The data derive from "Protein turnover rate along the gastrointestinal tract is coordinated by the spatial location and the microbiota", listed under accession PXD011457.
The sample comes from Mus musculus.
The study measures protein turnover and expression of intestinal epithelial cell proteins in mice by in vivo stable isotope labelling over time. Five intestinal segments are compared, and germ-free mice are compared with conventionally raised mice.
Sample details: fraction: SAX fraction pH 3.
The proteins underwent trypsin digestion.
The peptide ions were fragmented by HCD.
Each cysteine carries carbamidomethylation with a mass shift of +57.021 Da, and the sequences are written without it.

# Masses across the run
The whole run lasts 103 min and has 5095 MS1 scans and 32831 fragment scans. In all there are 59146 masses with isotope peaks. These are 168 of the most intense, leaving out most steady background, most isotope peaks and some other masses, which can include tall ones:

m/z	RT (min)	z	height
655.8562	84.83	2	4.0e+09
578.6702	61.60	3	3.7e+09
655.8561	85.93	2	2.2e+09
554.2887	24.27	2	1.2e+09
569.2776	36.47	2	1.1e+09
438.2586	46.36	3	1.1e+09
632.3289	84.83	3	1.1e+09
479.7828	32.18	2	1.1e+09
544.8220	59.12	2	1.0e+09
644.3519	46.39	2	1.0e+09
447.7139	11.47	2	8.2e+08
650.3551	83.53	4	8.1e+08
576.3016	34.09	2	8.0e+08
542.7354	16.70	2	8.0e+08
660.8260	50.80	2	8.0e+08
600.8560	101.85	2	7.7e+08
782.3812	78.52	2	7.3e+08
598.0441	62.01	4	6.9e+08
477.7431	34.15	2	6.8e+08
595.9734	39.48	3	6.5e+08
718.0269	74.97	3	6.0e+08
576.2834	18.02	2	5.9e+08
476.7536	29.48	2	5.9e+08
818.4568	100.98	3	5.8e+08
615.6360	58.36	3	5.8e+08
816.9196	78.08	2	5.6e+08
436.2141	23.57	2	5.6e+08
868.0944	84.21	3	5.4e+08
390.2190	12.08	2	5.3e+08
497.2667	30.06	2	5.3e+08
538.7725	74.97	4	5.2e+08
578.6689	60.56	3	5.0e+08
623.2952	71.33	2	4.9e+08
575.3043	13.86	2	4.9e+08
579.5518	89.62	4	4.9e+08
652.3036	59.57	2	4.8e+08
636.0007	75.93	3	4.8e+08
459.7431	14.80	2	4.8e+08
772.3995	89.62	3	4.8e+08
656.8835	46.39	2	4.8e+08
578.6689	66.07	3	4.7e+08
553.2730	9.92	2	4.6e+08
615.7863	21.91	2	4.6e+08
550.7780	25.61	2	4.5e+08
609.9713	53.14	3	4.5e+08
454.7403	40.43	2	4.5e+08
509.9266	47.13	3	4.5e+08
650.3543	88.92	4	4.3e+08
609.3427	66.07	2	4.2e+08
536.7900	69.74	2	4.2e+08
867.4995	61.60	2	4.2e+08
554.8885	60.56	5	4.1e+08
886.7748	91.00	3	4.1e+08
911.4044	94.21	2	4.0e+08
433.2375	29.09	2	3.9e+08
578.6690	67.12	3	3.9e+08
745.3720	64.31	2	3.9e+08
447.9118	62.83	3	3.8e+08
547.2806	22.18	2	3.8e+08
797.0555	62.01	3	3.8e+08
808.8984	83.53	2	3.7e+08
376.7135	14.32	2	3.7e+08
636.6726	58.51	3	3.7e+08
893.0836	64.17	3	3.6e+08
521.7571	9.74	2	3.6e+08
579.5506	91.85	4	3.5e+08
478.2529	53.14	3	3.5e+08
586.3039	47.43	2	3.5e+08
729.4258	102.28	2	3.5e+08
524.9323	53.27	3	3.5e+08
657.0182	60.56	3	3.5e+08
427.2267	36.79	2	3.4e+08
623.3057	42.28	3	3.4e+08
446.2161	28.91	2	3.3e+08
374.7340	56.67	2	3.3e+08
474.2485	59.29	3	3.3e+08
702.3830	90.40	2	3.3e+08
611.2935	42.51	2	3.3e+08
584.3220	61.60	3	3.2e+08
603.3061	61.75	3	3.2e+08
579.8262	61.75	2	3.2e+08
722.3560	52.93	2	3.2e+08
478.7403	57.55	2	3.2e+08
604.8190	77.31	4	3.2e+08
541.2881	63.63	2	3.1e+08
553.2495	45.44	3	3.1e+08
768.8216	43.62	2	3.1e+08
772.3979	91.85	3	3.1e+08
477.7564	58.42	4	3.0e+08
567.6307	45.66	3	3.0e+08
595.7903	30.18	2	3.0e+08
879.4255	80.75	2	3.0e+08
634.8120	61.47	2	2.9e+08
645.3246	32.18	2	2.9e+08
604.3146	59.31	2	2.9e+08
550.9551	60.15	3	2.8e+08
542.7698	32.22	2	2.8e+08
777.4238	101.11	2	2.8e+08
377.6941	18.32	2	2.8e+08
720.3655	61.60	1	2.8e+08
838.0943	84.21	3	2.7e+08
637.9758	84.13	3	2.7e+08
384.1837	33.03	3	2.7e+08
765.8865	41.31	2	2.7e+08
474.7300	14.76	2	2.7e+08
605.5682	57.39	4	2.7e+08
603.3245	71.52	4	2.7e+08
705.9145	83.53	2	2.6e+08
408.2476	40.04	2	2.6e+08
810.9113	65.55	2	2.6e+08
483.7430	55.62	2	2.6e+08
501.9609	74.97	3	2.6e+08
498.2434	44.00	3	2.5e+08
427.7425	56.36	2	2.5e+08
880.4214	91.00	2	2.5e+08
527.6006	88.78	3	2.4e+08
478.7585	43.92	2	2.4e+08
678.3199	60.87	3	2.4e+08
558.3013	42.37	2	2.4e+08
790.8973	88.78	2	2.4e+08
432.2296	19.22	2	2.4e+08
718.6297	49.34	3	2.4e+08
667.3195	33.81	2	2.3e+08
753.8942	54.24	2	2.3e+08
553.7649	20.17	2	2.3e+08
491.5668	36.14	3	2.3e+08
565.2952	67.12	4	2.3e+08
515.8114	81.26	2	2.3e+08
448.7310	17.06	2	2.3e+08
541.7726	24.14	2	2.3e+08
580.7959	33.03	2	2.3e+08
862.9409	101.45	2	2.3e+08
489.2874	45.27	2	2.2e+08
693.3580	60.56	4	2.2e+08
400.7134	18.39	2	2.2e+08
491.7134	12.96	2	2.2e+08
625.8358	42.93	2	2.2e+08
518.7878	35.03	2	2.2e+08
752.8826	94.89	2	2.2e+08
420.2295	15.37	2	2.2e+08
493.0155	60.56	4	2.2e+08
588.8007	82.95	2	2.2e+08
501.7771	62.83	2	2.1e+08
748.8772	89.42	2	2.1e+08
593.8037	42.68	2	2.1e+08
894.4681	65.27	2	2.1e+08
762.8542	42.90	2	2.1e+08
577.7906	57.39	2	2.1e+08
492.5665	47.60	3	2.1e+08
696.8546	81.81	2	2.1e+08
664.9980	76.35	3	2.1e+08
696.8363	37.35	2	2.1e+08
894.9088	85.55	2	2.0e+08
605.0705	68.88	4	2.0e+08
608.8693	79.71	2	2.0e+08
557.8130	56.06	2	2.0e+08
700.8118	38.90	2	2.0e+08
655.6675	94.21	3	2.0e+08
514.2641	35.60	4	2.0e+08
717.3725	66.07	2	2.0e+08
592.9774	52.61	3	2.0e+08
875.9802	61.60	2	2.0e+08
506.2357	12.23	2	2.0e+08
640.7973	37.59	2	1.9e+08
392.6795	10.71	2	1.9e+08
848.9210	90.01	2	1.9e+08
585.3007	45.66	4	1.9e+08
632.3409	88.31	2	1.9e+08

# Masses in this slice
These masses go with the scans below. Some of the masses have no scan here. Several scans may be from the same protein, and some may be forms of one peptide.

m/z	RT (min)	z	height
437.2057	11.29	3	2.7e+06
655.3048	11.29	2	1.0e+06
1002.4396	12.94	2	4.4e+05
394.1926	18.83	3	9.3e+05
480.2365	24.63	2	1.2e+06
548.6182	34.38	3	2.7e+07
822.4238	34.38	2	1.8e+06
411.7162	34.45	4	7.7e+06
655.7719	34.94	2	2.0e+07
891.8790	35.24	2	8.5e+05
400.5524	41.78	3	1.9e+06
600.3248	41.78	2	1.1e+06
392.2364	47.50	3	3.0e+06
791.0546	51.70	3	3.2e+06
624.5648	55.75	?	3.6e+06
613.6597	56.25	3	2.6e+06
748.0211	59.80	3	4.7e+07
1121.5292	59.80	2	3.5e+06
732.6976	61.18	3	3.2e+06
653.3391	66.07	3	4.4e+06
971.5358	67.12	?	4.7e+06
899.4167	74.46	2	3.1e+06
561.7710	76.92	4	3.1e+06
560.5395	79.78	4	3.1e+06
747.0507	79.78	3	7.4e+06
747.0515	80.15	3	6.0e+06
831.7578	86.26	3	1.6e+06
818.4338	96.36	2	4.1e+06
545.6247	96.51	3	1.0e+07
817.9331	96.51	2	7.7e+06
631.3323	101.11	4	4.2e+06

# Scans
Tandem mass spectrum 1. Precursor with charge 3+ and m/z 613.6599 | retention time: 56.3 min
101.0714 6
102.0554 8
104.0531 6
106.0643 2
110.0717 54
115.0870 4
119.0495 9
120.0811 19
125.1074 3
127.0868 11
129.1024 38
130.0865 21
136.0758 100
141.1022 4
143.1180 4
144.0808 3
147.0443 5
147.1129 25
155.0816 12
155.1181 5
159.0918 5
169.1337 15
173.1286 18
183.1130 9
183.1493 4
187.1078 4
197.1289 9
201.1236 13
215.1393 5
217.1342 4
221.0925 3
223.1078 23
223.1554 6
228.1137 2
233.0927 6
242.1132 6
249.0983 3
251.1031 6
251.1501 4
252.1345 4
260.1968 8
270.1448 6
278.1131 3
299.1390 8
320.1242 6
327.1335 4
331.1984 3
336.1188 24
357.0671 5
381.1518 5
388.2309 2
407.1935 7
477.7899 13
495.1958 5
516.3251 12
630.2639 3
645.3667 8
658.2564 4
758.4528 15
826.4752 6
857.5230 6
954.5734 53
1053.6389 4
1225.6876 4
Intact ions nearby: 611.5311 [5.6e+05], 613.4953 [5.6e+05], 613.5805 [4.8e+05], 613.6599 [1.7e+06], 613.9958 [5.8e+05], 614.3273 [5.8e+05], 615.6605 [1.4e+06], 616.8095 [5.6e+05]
Top hit: LSSYYGDVPVIEVRNK, almost certain, 99%
Protein: Putative pre-mRNA-splicing factor ATP-dependent RNA helicase DHX32 (Dhx32, Q8BZS9)
What each peak is: 102.06: imm E, 129.10: y1-H2O, 130.09: y1-NH3, 136.08: imm Y, 147.11: y1, 169.13: internal VP-CO, 173.13: a2, 183.11: b2-H2O, 197.13: internal VP, 201.12: b2, 221.09: internal YG, 223.11: internal SY-CO, 233.09: internal SY-H2O, 251.10: internal SY, 270.14: b3-H2O, 299.14: internal YY-CO, 327.13: internal YY, 336.12: internal YGD, 477.79: y8++, 516.33: y4, 645.37: y5, 758.45: y6, 857.52: y7, 954.57: y8, 1053.64: y9, 1225.69: y11

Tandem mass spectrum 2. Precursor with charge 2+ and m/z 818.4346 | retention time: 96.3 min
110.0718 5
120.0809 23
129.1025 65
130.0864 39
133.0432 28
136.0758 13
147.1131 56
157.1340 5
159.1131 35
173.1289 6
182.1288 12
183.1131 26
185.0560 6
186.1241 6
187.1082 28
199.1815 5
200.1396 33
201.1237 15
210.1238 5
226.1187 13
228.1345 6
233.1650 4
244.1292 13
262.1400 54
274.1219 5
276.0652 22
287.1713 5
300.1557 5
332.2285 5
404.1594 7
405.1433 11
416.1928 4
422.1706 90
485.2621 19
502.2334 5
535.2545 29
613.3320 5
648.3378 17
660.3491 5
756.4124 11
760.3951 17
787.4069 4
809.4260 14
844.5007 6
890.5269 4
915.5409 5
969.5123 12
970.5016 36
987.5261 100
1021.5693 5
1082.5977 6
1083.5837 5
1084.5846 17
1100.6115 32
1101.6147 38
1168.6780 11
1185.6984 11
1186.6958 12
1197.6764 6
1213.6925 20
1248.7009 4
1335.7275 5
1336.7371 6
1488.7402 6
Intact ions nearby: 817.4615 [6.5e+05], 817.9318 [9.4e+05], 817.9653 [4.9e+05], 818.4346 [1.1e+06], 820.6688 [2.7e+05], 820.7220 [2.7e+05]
Top hit: QVFERLVDIICDK at M+1, almost certain, 99%
Protein: Ras-related protein Rab-3D (Rab3d, P35276)
What each peak is: 120.08: imm F, 129.10: y1-H2O, 130.09: y1-NH3, 133.04: imm C(cam), 147.11: y1, 200.14: a2, 210.12: b2-H2O, 228.13: b2, 244.13: y2-H2O, 262.14: y2, 274.12: internal IC, 276.07: internal CD, 404.16: y3-H2O, 405.14: y3-NH3, 422.17: y3, 485.26: b8-H2O++, 502.23: internal DIIC, 535.25: y4, 648.34: y5, 660.35: b5, 809.43: parent-NH3++, 969.51: b8-H2O, 970.50: b8-NH3, 987.53: b8, 1082.60: b9-H2O, 1083.58: b9-NH3, 1084.58: b9-NH3 iso1, 1100.61: b9, 1101.61: b9 iso1, 1185.70: a10, 1186.70: a10 iso1, 1213.69: b10, 1488.74: b12

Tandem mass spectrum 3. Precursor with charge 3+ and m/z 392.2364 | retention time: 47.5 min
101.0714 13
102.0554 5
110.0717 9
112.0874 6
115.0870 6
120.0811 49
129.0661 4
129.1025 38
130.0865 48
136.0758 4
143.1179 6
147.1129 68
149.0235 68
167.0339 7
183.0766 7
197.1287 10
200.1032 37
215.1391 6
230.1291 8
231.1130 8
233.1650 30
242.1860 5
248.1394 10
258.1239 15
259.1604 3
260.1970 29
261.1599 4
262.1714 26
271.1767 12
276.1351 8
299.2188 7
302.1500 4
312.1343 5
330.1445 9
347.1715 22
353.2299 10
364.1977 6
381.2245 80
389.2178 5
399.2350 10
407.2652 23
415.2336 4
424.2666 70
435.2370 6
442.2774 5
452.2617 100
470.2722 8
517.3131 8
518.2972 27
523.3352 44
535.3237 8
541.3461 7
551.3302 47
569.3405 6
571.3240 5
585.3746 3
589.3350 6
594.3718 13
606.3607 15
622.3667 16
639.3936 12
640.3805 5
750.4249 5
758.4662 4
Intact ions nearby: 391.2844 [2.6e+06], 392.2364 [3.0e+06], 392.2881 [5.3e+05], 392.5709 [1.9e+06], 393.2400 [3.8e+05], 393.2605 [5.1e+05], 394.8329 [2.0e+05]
Top hit: ELRAVAQFIK, almost certain, 99%
Protein: Serine protease 32 (Prss32, E9Q409)
What each peak is: 101.07: imm Q, 102.06: a1, 112.09: imm R-NH3, 120.08: imm F, 129.10: y1-H2O, 130.09: y1-NH3, 147.11: y1, 200.10: internal AQ, 215.14: a2, 233.17: internal FI-CO, 242.19: y2-H2O, 248.14: internal QF-CO, 260.20: y2, 261.16: internal FI, 276.14: internal QF, 347.17: internal AQF, 381.22: b3-H2O, 389.22: internal QFI, 399.24: b3, 407.27: y3, 442.28: a4, 452.26: b4-H2O, 470.27: b4, 517.31: y4-H2O, 518.30: y4-NH3, 535.32: y4, 541.35: a5, 551.33: b5-H2O, 569.34: b5, 589.34: y5-NH3, 606.36: y5, 622.37: b6-H2O, 640.38: b6, 750.42: b7-H2O

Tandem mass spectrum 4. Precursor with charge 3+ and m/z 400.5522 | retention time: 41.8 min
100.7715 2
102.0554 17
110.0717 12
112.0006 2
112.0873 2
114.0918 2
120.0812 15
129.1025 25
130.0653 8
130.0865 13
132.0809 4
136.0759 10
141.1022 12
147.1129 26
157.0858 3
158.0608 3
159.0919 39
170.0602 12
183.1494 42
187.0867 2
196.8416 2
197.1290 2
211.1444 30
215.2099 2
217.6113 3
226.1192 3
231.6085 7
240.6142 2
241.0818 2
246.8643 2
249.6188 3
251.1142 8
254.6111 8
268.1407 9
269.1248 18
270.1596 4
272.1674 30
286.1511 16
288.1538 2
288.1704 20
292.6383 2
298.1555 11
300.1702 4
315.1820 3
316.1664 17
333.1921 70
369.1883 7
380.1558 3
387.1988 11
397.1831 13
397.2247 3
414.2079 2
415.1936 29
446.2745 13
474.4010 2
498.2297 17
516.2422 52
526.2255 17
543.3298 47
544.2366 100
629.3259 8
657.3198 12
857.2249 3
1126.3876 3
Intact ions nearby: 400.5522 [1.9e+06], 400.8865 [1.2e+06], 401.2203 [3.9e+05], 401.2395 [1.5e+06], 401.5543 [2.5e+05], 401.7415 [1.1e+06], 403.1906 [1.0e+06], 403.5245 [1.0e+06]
Top hit: EREELPIWK, almost certain, 99%
Protein: Putative pre-mRNA-splicing factor ATP-dependent RNA helicase DHX32 (Dhx32, Q8BZS9)
What each peak is: 102.06: a1, 112.09: imm R-NH3, 129.10: y1-H2O, 130.09: y1-NH3, 147.11: y1, 159.09: imm W, 183.15: internal LP-CO, 211.14: internal LP, 268.14: b2-H2O, 269.12: b2-NH3, 272.17: y4++, 286.15: b2, 300.17: internal IW, 315.18: y2-H2O, 316.17: y2-NH3, 333.19: y2, 387.20: a3, 397.18: b3-H2O, 397.22: internal PIW, 415.19: b3, 446.27: y3, 516.24: a4, 526.23: b4-H2O, 543.33: y4, 544.24: b4, 629.33: a5, 657.32: b5

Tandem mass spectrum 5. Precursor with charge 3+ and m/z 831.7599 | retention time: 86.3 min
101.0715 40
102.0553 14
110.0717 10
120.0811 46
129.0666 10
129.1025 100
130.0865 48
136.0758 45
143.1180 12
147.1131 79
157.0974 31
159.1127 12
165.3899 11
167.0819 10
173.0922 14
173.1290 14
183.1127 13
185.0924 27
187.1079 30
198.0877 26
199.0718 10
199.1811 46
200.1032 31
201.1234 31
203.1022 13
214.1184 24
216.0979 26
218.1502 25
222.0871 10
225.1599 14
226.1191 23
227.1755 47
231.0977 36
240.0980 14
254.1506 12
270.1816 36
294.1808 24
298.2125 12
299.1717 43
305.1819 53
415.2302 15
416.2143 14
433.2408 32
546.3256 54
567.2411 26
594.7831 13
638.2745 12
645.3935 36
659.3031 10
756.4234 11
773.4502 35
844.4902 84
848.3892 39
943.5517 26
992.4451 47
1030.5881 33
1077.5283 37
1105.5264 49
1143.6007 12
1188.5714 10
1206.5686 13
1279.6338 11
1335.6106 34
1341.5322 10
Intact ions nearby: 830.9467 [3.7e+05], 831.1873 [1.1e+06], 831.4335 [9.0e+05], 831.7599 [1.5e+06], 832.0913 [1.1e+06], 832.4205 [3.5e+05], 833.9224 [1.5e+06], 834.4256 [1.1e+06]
Top hit: VNFRTDDSGLTEQSVAQVLQSAK, almost certain, 99%
Protein: Coatomer subunit zeta-2 (Copz2, Q9JHH9)
What each peak is: 101.07: imm Q, 102.06: imm E, 120.08: imm F, 129.10: y1-H2O, 130.09: y1-NH3, 147.11: y1, 159.11: internal SV-CO, 187.11: internal SV, 198.09: internal QS-H2O, 200.10: internal AQ, 201.12: y2-NH3, 203.10: internal TE-CO, 214.12: b2, 216.10: internal QS, 218.15: y2, 231.10: internal TE, 299.17: internal VAQ, 305.18: y3, 415.23: y4-H2O, 416.21: y4-NH3, 433.24: y4, 546.33: y5, 594.78: b11-H2O++, 645.39: y6, 659.30: b12-H2O++, 756.42: y7-NH3, 773.45: y7, 844.49: y8, 848.39: b7, 943.55: y9, 992.45: b9, 1030.59: y10, 1077.53: a10, 1105.53: b10, 1188.57: b11-H2O, 1206.57: b11, 1335.61: b12

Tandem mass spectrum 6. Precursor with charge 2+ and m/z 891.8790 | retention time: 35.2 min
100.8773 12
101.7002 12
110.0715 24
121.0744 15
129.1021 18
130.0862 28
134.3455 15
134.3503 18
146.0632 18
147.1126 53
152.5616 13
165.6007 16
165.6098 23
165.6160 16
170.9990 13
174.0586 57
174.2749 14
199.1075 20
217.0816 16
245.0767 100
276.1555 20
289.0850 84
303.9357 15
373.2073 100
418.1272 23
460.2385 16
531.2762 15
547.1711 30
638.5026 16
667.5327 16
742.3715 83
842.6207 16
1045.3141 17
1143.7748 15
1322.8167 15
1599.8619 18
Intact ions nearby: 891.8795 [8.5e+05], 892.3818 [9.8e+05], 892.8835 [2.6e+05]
Top hit: [+42.0106]-MDEEELDHPNASPEK, almost certain, 99%
Protein: Putative pre-mRNA-splicing factor ATP-dependent RNA helicase DHX32 (Dhx32, Q8BZS9)
What each peak is: 110.07: imm H, 129.10: y1-H2O, 130.09: y1-NH3, 146.06: a1, 147.11: y1, 174.06: b1, 217.08: internal DE-CO, 245.08: internal DE, 276.16: y2, 289.09: b2, 373.21: y3, 418.13: b3, 460.24: y4, 531.28: y5, 547.17: b4, 742.37: y7

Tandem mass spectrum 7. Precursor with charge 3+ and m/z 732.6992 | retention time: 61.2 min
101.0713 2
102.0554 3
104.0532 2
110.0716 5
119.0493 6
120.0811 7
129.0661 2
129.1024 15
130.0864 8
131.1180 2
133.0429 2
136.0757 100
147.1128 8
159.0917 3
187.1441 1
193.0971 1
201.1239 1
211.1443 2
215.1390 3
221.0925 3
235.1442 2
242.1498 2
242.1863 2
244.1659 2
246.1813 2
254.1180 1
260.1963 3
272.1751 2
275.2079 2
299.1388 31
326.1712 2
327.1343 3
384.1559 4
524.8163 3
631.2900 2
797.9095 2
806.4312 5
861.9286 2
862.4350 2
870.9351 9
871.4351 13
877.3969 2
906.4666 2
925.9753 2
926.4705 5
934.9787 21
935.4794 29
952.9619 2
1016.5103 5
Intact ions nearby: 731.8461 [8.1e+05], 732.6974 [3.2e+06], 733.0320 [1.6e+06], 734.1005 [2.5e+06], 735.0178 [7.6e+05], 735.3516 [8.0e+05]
Top hit: YYGAEGYEVDRYREAILK at M+1, almost certain, 99%
Protein: ATP-binding cassette sub-family B member 6 (Abcb6, Q9DC29)
What each peak is: 101.07: internal GA-CO, 102.06: imm E, 129.07: internal GA, 129.10: y1-H2O, 130.09: y1-NH3, 136.08: imm Y, 147.11: y1, 187.14: y3++, 193.10: internal YG-CO, 221.09: internal YG, 242.19: y2-H2O, 260.20: y2, 299.14: a2, 327.13: b2, 384.16: b3, 524.82: y8++, 797.91: y13-NH3++, 806.43: y13++, 862.44: y14-NH3++, 906.47: y15++, 925.98: y16-H2O++, 926.47: y16-NH3++, 934.98: y16++, 935.48: y16++ iso1, 1016.51: y17++

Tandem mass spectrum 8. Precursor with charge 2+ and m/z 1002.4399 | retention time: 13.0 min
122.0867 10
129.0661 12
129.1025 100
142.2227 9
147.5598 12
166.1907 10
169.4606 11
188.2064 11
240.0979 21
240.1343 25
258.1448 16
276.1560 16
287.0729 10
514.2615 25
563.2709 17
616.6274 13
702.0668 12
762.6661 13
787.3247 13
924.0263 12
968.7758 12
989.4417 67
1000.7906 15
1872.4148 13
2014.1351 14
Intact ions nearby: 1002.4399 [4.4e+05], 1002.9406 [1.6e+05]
Top hit: [+42.0106]-SQKQEEENPAEETGEEK, highly likely, 90%
Protein: Alpha-endosulfine (Ensa, P60840)
What each peak is: 129.10: y1-H2O, 240.10: b2-H2O, 258.14: y2-H2O, 276.16: y2, 514.26: b4, 563.27: y5, 989.44: y9

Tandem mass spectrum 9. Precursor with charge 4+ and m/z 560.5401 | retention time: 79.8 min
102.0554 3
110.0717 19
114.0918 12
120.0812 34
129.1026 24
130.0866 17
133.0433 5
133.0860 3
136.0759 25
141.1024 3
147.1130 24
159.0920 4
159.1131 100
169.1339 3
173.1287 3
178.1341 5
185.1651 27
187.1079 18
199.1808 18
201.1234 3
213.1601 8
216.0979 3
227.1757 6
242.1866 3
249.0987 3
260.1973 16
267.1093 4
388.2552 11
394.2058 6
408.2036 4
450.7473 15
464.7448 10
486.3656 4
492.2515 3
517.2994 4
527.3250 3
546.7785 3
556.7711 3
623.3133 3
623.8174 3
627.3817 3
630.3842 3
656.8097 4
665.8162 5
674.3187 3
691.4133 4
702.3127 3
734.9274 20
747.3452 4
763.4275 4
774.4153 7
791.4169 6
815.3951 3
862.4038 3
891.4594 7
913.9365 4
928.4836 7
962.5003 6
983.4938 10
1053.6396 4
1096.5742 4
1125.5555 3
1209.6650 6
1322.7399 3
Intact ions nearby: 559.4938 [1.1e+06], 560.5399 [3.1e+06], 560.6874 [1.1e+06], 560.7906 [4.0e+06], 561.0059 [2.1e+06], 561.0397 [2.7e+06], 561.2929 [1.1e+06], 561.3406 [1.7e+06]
Top hit: SVLIMGRGYHYATCLEGALK, almost certain, 99%
Protein: Glutamine--fructose-6-phosphate aminotransferase [isomerizing] 1 (Gfpt1, P47856)
What each peak is: 102.06: imm E, 110.07: imm H, 129.10: y1-H2O, 130.09: y1-NH3, 133.04: imm C(cam), 136.08: imm Y, 147.11: y1, 159.11: a2, 185.17: internal VL-CO, 187.11: b2, 199.18: internal LI-CO, 213.16: internal VL, 227.18: internal LI, 242.19: y2-H2O, 260.20: y2, 388.26: y4, 517.30: y5, 630.38: y6, 891.46: y8, 913.94: y16++, 962.50: y9, 1096.57: b10-H2O, 1125.56: y10

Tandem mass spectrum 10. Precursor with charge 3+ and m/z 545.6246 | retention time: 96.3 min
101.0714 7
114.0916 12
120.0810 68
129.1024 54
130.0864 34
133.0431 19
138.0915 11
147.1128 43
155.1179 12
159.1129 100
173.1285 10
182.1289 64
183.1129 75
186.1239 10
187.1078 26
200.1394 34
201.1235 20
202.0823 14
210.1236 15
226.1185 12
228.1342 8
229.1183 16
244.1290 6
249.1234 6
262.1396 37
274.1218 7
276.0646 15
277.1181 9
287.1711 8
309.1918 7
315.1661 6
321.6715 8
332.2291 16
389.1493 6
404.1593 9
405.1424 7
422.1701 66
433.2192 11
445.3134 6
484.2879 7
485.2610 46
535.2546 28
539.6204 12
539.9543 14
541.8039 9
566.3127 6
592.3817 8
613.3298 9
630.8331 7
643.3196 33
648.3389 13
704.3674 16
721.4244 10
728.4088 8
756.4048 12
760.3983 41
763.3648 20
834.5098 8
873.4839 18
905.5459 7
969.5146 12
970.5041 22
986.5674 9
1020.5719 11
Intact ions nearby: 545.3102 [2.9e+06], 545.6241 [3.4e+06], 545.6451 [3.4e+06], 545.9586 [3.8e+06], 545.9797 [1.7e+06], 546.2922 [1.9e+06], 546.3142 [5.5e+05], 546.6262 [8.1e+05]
Top hit: QVFERLVDIICDK, almost certain, 99%
Protein: Ras-related protein Rab-3D (Rab3d, P35276)
What each peak is: 101.07: a1, 120.08: imm F, 129.10: y1-H2O, 130.09: y1-NH3, 133.04: imm C(cam), 147.11: y1, 200.14: a2, 201.12: internal DI-CO, 210.12: b2-H2O, 228.13: b2, 229.12: internal DI, 244.13: y2-H2O, 249.12: internal FE-CO, 262.14: y2, 274.12: internal IC, 276.06: internal CD, 277.12: internal FE, 321.67: b5-H2O++, 389.15: internal ICD, 404.16: y3-H2O, 405.14: y3-NH3, 422.17: y3, 433.22: internal FER, 484.29: internal RLVD, 485.26: b8-H2O++, 535.25: y4, 539.62: parent-H2O+++, 539.95: parent-H2O+++ iso1, 541.80: b9-H2O++, 566.31: y9++, 630.83: y10++, 643.32: b5-NH3, 648.34: y5, 704.37: y11++, 756.40: b6-NH3, 763.36: y6, 969.51: b8-H2O, 970.50: b8-NH3
Further peaks fit a co-eluting peptide: SVISGGLDALEFIGKK, charge 3, m/z 545.31; its peaks: 187.11: b2, 332.23: y3, 445.31: y4, 592.38: y5, 721.42: y6, 834.51: y7, 905.55: y8, 1020.57: y9

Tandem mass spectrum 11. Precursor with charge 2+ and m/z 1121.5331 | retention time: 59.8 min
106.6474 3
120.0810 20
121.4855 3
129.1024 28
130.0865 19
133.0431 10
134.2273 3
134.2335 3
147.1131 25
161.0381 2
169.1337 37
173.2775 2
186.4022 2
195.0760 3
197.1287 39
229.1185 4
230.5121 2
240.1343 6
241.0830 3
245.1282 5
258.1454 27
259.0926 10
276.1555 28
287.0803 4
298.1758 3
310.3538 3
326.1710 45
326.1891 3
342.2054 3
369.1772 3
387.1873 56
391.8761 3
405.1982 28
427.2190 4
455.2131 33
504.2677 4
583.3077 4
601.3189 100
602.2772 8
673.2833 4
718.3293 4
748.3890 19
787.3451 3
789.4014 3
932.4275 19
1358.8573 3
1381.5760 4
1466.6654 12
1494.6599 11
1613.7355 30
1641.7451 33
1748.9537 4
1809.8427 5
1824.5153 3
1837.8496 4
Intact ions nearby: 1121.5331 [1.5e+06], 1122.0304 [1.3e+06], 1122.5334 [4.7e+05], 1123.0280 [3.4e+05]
Top hit: GSCGLSRVDSTTCLFPVEEK, highly likely, 90%
Protein: Glutamine--fructose-6-phosphate aminotransferase [isomerizing] 1 (Gfpt1, P47856)
What each peak is: 120.08: imm F, 129.10: y1-H2O, 130.09: y1-NH3, 133.04: imm C(cam), 147.11: y1, 169.13: internal PV-CO, 197.13: internal PV, 229.12: internal VE, 241.08: internal EE-H2O, 245.13: internal FP, 258.15: y2-H2O, 259.09: internal EE, 276.16: y2, 287.08: b3-H2O, 326.17: internal PVE, 387.19: y3-H2O, 405.20: y3, 455.21: internal PVEE, 504.27: y4, 583.31: y5-H2O, 601.32: y5, 602.28: b12-H2O++, 718.33: b7, 748.39: y6, 932.43: b9, 1381.58: b13, 1466.67: a14, 1494.66: b14, 1613.74: a15, 1641.75: b15, 1837.85: b17

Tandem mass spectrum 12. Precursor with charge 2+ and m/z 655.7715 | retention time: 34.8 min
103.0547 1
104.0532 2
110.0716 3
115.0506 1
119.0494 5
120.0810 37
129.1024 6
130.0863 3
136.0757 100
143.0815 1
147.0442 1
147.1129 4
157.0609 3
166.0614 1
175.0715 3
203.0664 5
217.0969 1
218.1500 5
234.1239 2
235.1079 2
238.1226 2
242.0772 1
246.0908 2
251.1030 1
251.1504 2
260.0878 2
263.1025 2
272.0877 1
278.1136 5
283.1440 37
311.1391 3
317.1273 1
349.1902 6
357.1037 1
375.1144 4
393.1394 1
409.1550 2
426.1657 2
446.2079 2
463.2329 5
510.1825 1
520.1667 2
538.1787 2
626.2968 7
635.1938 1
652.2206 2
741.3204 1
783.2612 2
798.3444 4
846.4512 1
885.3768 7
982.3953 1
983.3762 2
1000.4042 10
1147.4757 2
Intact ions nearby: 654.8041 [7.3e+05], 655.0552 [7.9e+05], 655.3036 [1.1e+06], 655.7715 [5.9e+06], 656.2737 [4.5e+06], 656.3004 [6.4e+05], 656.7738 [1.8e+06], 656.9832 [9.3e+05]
Top hit: YFDSGDYNMAK, almost certain, 99%
Protein: Alpha-endosulfine (Ensa, P60840) (or a close relative)
What each peak is: 104.05: imm M, 120.08: imm F, 129.10: y1-H2O, 130.09: y1-NH3, 136.08: imm Y, 147.11: y1, 175.07: internal DS-CO, 203.07: internal DS, 218.15: y2, 235.11: internal FD-CO, 242.08: internal DSG-H2O, 246.09: internal NM, 260.09: internal DSG, 263.10: internal FD, 278.11: internal YN, 283.14: a2, 311.14: b2, 317.13: internal NMA, 349.19: y3, 375.11: internal DSGD, 393.14: internal DYN, 409.16: internal YNM, 426.17: b3, 446.21: y4-NH3, 463.23: y4, 626.30: y5, 741.32: y6, 798.34: y7, 885.38: y8, 982.40: y9-H2O, 983.38: y9-NH3, 1000.40: y9, 1147.48: y10

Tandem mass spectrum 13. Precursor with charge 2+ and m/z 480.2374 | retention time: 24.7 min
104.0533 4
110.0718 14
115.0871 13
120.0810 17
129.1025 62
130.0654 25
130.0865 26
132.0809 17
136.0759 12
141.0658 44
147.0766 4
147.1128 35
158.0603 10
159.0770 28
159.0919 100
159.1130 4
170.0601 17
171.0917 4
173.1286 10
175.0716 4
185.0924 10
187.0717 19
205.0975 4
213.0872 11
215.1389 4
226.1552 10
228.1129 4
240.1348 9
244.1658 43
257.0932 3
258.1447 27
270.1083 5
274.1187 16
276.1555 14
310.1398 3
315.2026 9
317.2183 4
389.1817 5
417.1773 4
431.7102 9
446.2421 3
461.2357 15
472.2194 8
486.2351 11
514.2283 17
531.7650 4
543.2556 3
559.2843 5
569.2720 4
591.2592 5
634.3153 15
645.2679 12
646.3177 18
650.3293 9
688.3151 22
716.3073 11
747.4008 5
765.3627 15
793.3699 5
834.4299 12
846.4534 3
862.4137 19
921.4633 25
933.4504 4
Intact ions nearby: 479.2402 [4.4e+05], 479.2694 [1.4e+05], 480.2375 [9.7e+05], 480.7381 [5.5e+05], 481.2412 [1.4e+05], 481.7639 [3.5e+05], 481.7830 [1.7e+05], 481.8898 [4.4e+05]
Top hit: no peptide assigned

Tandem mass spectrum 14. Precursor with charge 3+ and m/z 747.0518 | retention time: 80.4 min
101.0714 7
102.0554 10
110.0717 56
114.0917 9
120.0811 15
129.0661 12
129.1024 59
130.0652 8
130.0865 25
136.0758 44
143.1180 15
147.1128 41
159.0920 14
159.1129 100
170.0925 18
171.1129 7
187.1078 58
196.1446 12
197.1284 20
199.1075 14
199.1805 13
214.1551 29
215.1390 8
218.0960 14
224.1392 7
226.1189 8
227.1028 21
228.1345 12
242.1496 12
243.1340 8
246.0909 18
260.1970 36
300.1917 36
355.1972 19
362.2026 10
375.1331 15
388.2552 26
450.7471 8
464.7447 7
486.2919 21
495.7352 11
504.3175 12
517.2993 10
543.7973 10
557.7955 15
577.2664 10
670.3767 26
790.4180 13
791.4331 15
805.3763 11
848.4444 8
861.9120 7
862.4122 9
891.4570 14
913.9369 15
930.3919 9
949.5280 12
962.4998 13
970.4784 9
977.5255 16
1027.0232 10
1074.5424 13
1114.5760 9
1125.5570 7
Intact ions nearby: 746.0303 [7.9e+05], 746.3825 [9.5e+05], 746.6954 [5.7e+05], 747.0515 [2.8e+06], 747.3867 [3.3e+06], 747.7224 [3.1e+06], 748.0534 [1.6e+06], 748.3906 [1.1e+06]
Same neutral mass as scan 9, at another charge. The peaks in common include scan 9's y1, y2, y4, y5, y8, y9, y10 and y16++.
Top hit: SVLIMGRGYHYATCLEGALK, almost certain, 99%
Protein: Glutamine--fructose-6-phosphate aminotransferase [isomerizing] 1 (Gfpt1, P47856)
What each peak is: 101.07: internal GA-CO, 102.06: imm E, 110.07: imm H, 129.07: internal GA, 129.10: y1-H2O, 130.09: y1-NH3, 136.08: imm Y, 147.11: y1, 159.11: a2, 187.11: b2, 215.14: internal LE-CO, 242.15: internal GAL, 243.13: internal LE, 260.20: y2, 300.19: b3, 388.26: y4, 517.30: y5, 557.80: b10++, 790.42: y7, 805.38: b14++, 891.46: y8, 913.94: y16++, 949.53: a9, 962.50: y9, 970.48: y17++, 977.53: b9, 1027.02: y18++, 1114.58: b10, 1125.56: y10

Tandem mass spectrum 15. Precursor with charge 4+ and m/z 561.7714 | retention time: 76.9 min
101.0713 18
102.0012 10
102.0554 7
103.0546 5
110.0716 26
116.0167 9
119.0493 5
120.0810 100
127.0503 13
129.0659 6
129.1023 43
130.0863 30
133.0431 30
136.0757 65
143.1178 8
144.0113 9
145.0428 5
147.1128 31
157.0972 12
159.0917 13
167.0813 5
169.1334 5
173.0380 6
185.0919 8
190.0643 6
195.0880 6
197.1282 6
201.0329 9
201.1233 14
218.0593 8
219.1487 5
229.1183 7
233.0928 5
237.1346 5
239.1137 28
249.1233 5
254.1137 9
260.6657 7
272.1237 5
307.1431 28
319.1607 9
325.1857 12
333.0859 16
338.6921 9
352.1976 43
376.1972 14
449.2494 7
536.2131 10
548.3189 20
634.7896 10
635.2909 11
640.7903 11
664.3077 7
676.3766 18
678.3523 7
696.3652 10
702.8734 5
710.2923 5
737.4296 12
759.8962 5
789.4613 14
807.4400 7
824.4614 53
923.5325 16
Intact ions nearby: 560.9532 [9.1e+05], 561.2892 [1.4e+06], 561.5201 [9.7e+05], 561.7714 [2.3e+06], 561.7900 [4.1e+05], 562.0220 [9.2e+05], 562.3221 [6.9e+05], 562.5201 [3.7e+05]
Top hit: CGDLCTHVETFVSSTRFVK at M+1, highly likely, 90%
Protein: ATP-dependent clpX-like chaperone, mitochondrial (Clpx, Q9JHS4)
What each peak is: 102.06: imm E, 110.07: imm H, 120.08: imm F, 129.10: y1-H2O, 130.09: y1-NH3, 133.04: a1, 147.11: y1, 190.06: a2, 197.13: y3++, 218.06: b2, 333.09: b3, 737.43: y6, 807.44: y7-NH3, 824.46: y7, 923.53: y8

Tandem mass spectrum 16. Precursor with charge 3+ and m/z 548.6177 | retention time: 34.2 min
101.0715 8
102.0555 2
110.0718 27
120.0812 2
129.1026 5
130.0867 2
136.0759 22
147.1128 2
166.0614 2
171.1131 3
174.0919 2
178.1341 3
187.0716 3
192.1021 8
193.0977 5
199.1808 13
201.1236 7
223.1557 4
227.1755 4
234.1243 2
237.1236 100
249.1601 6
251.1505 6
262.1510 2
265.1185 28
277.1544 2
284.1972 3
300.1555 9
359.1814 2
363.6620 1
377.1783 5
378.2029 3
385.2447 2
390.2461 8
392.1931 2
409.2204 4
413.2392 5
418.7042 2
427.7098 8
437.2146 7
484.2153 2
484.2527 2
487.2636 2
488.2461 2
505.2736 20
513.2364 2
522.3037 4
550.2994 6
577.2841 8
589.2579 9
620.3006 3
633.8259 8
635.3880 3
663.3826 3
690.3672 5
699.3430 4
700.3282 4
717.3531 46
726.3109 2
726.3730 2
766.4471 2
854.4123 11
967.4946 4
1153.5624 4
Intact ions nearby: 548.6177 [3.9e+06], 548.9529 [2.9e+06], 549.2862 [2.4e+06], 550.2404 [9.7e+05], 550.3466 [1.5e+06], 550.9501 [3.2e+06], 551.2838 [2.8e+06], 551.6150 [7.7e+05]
Top hit: TYIIGELHPDDRSK, almost certain, 99%
Protein: Cytochrome b5 (Cyb5a, P56395)
What each peak is: 102.06: imm E, 110.07: imm H, 129.10: y1-H2O, 130.09: y1-NH3, 136.08: imm Y, 147.11: y1, 171.11: internal IG, 187.07: internal GE, 199.18: internal II-CO, 223.16: internal LH-CO, 227.18: internal II, 237.12: a2, 249.16: internal YI-CO, 251.15: internal LH, 265.12: b2, 277.15: internal YI, 284.20: internal IIG, 300.16: internal IGE, 359.18: y6++, 378.20: b3, 390.25: y3, 413.24: internal IIGE, 418.70: y7-H2O++, 427.71: y7++, 437.21: internal GELH, 484.22: internal PDDR, 484.25: y8++, 487.26: y4-H2O, 488.25: y4-NH3, 505.27: y4, 577.28: y10++, 620.30: y5, 633.83: y11++, 690.37: y12++, 699.34: y6-H2O, 700.33: y6-NH3, 717.35: y6, 854.41: y7, 967.49: y8, 1153.56: y10

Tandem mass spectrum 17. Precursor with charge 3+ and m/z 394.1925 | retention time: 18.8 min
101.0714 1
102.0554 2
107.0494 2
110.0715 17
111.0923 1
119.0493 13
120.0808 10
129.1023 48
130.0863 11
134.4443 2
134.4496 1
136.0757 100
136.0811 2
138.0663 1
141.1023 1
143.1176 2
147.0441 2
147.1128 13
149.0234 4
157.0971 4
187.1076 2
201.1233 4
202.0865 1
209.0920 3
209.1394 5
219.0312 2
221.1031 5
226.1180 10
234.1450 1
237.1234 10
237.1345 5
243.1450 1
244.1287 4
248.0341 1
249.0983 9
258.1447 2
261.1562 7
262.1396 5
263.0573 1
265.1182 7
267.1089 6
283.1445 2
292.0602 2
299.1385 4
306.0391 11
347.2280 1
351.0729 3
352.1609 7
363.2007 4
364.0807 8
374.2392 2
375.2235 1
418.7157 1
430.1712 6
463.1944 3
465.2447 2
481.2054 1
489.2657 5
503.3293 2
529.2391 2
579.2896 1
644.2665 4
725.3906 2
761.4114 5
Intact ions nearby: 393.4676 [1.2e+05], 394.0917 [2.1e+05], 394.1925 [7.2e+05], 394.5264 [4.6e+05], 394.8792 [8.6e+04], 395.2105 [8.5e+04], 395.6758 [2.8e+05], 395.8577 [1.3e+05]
Top hit: YYEHVDINK, almost certain, 99%
Protein: AP-4 complex subunit sigma-1 (Ap4s1, Q9WVL1)
What each peak is: 102.06: imm E, 110.07: imm H, 129.10: y1-H2O, 130.09: y1-NH3, 136.08: imm Y, 147.11: y1, 209.14: internal HV-CO, 237.13: internal HV, 243.15: y2-H2O, 244.13: y2-NH3, 249.10: internal EH-H2O, 261.16: y2, 267.11: internal EH, 299.14: a2, 352.16: internal HVD, 363.20: y6++, 374.24: y3, 418.72: y7-H2O++, 430.17: internal YEH, 465.24: internal HVDI, 481.21: internal EHVD, 489.27: y4, 529.24: internal YEHV, 725.39: y6

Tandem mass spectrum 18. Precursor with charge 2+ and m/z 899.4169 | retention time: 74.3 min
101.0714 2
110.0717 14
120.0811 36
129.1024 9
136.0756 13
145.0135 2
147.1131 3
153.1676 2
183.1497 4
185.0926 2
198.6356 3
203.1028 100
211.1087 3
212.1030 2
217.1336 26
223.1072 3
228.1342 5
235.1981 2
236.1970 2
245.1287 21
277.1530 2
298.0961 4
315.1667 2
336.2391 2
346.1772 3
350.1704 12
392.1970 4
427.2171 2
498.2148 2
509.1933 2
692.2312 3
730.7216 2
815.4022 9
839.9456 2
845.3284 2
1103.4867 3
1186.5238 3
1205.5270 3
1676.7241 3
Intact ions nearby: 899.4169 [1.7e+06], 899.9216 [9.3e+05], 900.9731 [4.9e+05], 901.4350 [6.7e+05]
Top hit: LNSYSLHCQTPFFPS, highly likely, 90%
Protein: C-type lectin domain family 2 member D (Clec2d, Q91V08)
What each peak is: 101.07: imm Q, 110.07: imm H, 120.08: imm F, 136.08: imm Y, 185.09: y2-H2O, 203.10: y2, 211.11: b2-NH3, 217.13: internal PF-CO, 228.13: b2, 245.13: internal PF, 298.10: internal HC, 315.17: b3, 346.18: internal TPF, 350.17: y3, 392.20: internal PFF, 498.21: internal SLHC, 815.40: b7, 1103.49: b9, 1186.52: b10-H2O

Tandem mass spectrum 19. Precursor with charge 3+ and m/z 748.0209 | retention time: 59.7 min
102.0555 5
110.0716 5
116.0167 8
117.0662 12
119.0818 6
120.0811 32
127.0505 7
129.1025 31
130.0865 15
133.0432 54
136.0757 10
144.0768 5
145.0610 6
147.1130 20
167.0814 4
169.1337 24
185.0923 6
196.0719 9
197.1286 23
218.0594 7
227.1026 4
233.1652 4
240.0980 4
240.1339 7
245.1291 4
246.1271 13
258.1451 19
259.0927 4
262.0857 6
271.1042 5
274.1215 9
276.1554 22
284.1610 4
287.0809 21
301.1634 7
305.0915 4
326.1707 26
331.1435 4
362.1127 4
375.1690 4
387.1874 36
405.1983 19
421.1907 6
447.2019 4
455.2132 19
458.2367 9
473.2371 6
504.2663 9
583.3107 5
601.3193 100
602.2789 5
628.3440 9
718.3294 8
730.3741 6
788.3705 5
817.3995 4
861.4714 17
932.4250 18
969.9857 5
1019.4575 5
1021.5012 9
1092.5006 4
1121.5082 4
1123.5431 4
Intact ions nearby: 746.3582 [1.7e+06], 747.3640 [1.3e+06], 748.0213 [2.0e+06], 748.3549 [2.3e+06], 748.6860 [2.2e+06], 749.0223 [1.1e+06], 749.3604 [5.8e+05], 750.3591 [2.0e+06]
The same neutral mass as scan 11, in a different charge state and at about the same time. Shared peaks include scan 11's b7, b9, y1, y2, y3, y4 and y5.
Top hit: GSCGLSRVDSTTCLFPVEEK, almost certain, 99%
Protein: Glutamine--fructose-6-phosphate aminotransferase [isomerizing] 1 (Gfpt1, P47856)
What each peak is: 102.06: imm E, 117.07: a2, 120.08: imm F, 127.05: b2-H2O, 129.10: y1-H2O, 130.09: y1-NH3, 133.04: imm C(cam), 145.06: b2, 147.11: y1, 169.13: internal PV-CO, 197.13: internal PV, 218.06: internal CG, 245.13: internal FP, 246.13: internal CL-CO, 258.15: y2-H2O, 259.09: internal EE, 262.09: internal TC, 274.12: internal CL, 276.16: y2, 287.08: b3-H2O, 301.16: y5++, 305.09: b3, 326.17: internal PVE, 331.14: internal CGL, 362.11: b4, 375.17: internal TCL, 387.19: y3-H2O, 405.20: y3, 421.19: internal CLF, 455.21: internal PVEE, 458.24: internal SRVD, 473.24: internal FPVE, 504.27: y4, 583.31: y5-H2O, 601.32: y5, 602.28: b12-H2O++, 718.33: b7, 730.37: y6-H2O, 817.40: b8, 861.47: y7, 932.43: b9, 1019.46: b10, 1021.50: y8

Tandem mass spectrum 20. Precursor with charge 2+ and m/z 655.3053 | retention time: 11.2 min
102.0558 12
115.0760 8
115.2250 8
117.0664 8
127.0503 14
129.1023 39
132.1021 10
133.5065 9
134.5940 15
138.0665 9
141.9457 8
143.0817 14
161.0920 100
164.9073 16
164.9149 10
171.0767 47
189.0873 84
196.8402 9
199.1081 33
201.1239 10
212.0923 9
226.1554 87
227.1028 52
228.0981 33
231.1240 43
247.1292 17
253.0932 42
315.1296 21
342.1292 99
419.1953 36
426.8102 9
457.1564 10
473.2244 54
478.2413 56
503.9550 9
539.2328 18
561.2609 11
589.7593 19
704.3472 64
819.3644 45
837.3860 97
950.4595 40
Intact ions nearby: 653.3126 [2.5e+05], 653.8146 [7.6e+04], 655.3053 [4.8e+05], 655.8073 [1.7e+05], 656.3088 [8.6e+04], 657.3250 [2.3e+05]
Top hit: TSGNPKHDPEDL, highly likely, 90%
Protein: Protein canopy homolog 4 (Cnpy4, Q8BQ47)
What each peak is: 102.06: imm E, 132.10: y1, 161.09: a2, 171.08: b2-H2O, 189.09: b2, 199.11: internal PE-CO, 226.16: internal PK, 227.10: internal PE, 228.10: b3-H2O, 247.13: y2, 253.09: internal HD, 342.13: internal DPE, 419.20: b8++, 457.16: internal DPED, 473.22: y4, 478.24: internal PKHD, 561.26: y10++, 589.76: b11++, 704.35: b7-H2O, 837.39: b8, 950.46: y8

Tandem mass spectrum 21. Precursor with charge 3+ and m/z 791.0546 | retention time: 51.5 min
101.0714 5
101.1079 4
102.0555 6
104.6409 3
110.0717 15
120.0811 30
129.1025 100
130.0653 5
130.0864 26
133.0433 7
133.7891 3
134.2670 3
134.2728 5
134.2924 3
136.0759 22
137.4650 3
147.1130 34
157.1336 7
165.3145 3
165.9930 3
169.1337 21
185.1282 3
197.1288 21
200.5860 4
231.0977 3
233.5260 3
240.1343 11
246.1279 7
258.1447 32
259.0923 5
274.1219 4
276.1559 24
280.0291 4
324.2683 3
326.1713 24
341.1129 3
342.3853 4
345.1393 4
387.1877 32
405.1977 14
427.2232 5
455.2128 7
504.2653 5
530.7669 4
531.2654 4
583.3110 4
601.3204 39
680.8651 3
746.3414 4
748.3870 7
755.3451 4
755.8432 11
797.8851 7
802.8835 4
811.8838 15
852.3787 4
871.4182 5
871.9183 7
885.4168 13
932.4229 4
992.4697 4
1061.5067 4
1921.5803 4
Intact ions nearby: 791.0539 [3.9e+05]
Top hit: KGSCGLSRVDSTTCLFPVEEK at M+1, highly likely, 90%
Protein: Glutamine--fructose-6-phosphate aminotransferase [isomerizing] 1 (Gfpt1, P47856)
What each peak is: 101.11: a1, 102.06: imm E, 120.08: imm F, 129.10: y1-H2O, 130.09: y1-NH3, 133.04: imm C(cam), 147.11: y1, 169.13: internal PV-CO, 197.13: internal PV, 231.10: internal EE-CO, 246.13: internal CL-CO, 258.14: y2-H2O, 259.09: internal EE, 274.12: internal CL, 276.16: y2, 326.17: internal PVE, 387.19: y3-H2O, 405.20: y3, 455.21: internal PVEE, 504.27: y4, 530.77: b10++, 531.27: b10++ iso1, 583.31: y5-H2O, 601.32: y5, 746.34: b14-H2O++, 748.39: y6, 755.35: b14++, 755.84: b14++ iso1, 802.88: b15-H2O++, 811.88: b15++, 885.42: b16++

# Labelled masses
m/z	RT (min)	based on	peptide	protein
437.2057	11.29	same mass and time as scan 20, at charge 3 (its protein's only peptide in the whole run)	TSGNPKHDPEDL	Cnpy4 (rests on one peptide)
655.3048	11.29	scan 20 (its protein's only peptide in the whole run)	TSGNPKHDPEDL	Cnpy4 (rests on one peptide)
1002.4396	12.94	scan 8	[+42.0106]-SQKQEEENPAEETGEEK	Ensa
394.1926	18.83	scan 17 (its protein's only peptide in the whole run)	YYEHVDINK	Ap4s1 (rests on one peptide)
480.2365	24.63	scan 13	unknown	-
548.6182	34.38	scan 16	TYIIGELHPDDRSK	Cyb5a
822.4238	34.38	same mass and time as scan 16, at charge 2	TYIIGELHPDDRSK	Cyb5a
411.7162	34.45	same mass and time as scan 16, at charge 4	TYIIGELHPDDRSK	Cyb5a
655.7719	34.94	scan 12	YFDSGDYNMAK	Ensa (or a close relative)
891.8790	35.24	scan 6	[+42.0106]-MDEEELDHPNASPEK	Dhx32
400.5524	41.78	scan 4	EREELPIWK	Dhx32
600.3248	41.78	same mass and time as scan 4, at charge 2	EREELPIWK	Dhx32
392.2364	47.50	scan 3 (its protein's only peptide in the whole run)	ELRAVAQFIK	Prss32 (rests on one peptide)
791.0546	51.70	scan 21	KGSCGLSRVDSTTCLFPVEEK at M+1	Gfpt1
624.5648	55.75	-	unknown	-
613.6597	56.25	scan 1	LSSYYGDVPVIEVRNK	Dhx32
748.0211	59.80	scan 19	GSCGLSRVDSTTCLFPVEEK	Gfpt1
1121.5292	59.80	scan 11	GSCGLSRVDSTTCLFPVEEK	Gfpt1
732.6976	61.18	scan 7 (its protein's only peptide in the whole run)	YYGAEGYEVDRYREAILK at M+1	Abcb6 (rests on one peptide)
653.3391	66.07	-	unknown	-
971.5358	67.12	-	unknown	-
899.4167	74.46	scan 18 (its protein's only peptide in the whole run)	LNSYSLHCQTPFFPS	Clec2d (rests on one peptide)
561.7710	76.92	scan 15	CGDLCTHVETFVSSTRFVK at M+1	Clpx
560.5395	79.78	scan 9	SVLIMGRGYHYATCLEGALK	Gfpt1
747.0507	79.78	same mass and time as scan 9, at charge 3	SVLIMGRGYHYATCLEGALK	Gfpt1
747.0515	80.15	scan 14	SVLIMGRGYHYATCLEGALK	Gfpt1
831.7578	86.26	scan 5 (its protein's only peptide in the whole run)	VNFRTDDSGLTEQSVAQVLQSAK	Copz2 (rests on one peptide)
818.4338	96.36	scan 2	QVFERLVDIICDK at M+1	Rab3d
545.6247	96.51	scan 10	QVFERLVDIICDK	Rab3d
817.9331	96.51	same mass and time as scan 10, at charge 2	QVFERLVDIICDK	Rab3d
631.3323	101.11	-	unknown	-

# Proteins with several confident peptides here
- Scans 1, 4 and 6: 3 peptides of Putative pre-mRNA-splicing factor ATP-dependent RNA helicase DHX32 (Dhx32, Q8BZS9). These scans cover residues 1-15, 58-66 and 225-240 of its 744 residues.
- Scans 8 and 12: 2 peptides of Alpha-endosulfine (Ensa, P60840). These scans cover residues 2-18 and 64-74 of its 121 residues. 1 of the peptides could also come from a close relative.
- Scans 9, 11, 14, 19 and 21: 3 peptides of Glutamine--fructose-6-phosphate aminotransferase [isomerizing] 1 (Gfpt1, P47856). These scans cover residues 249-269 and 555-574 of its 697 residues.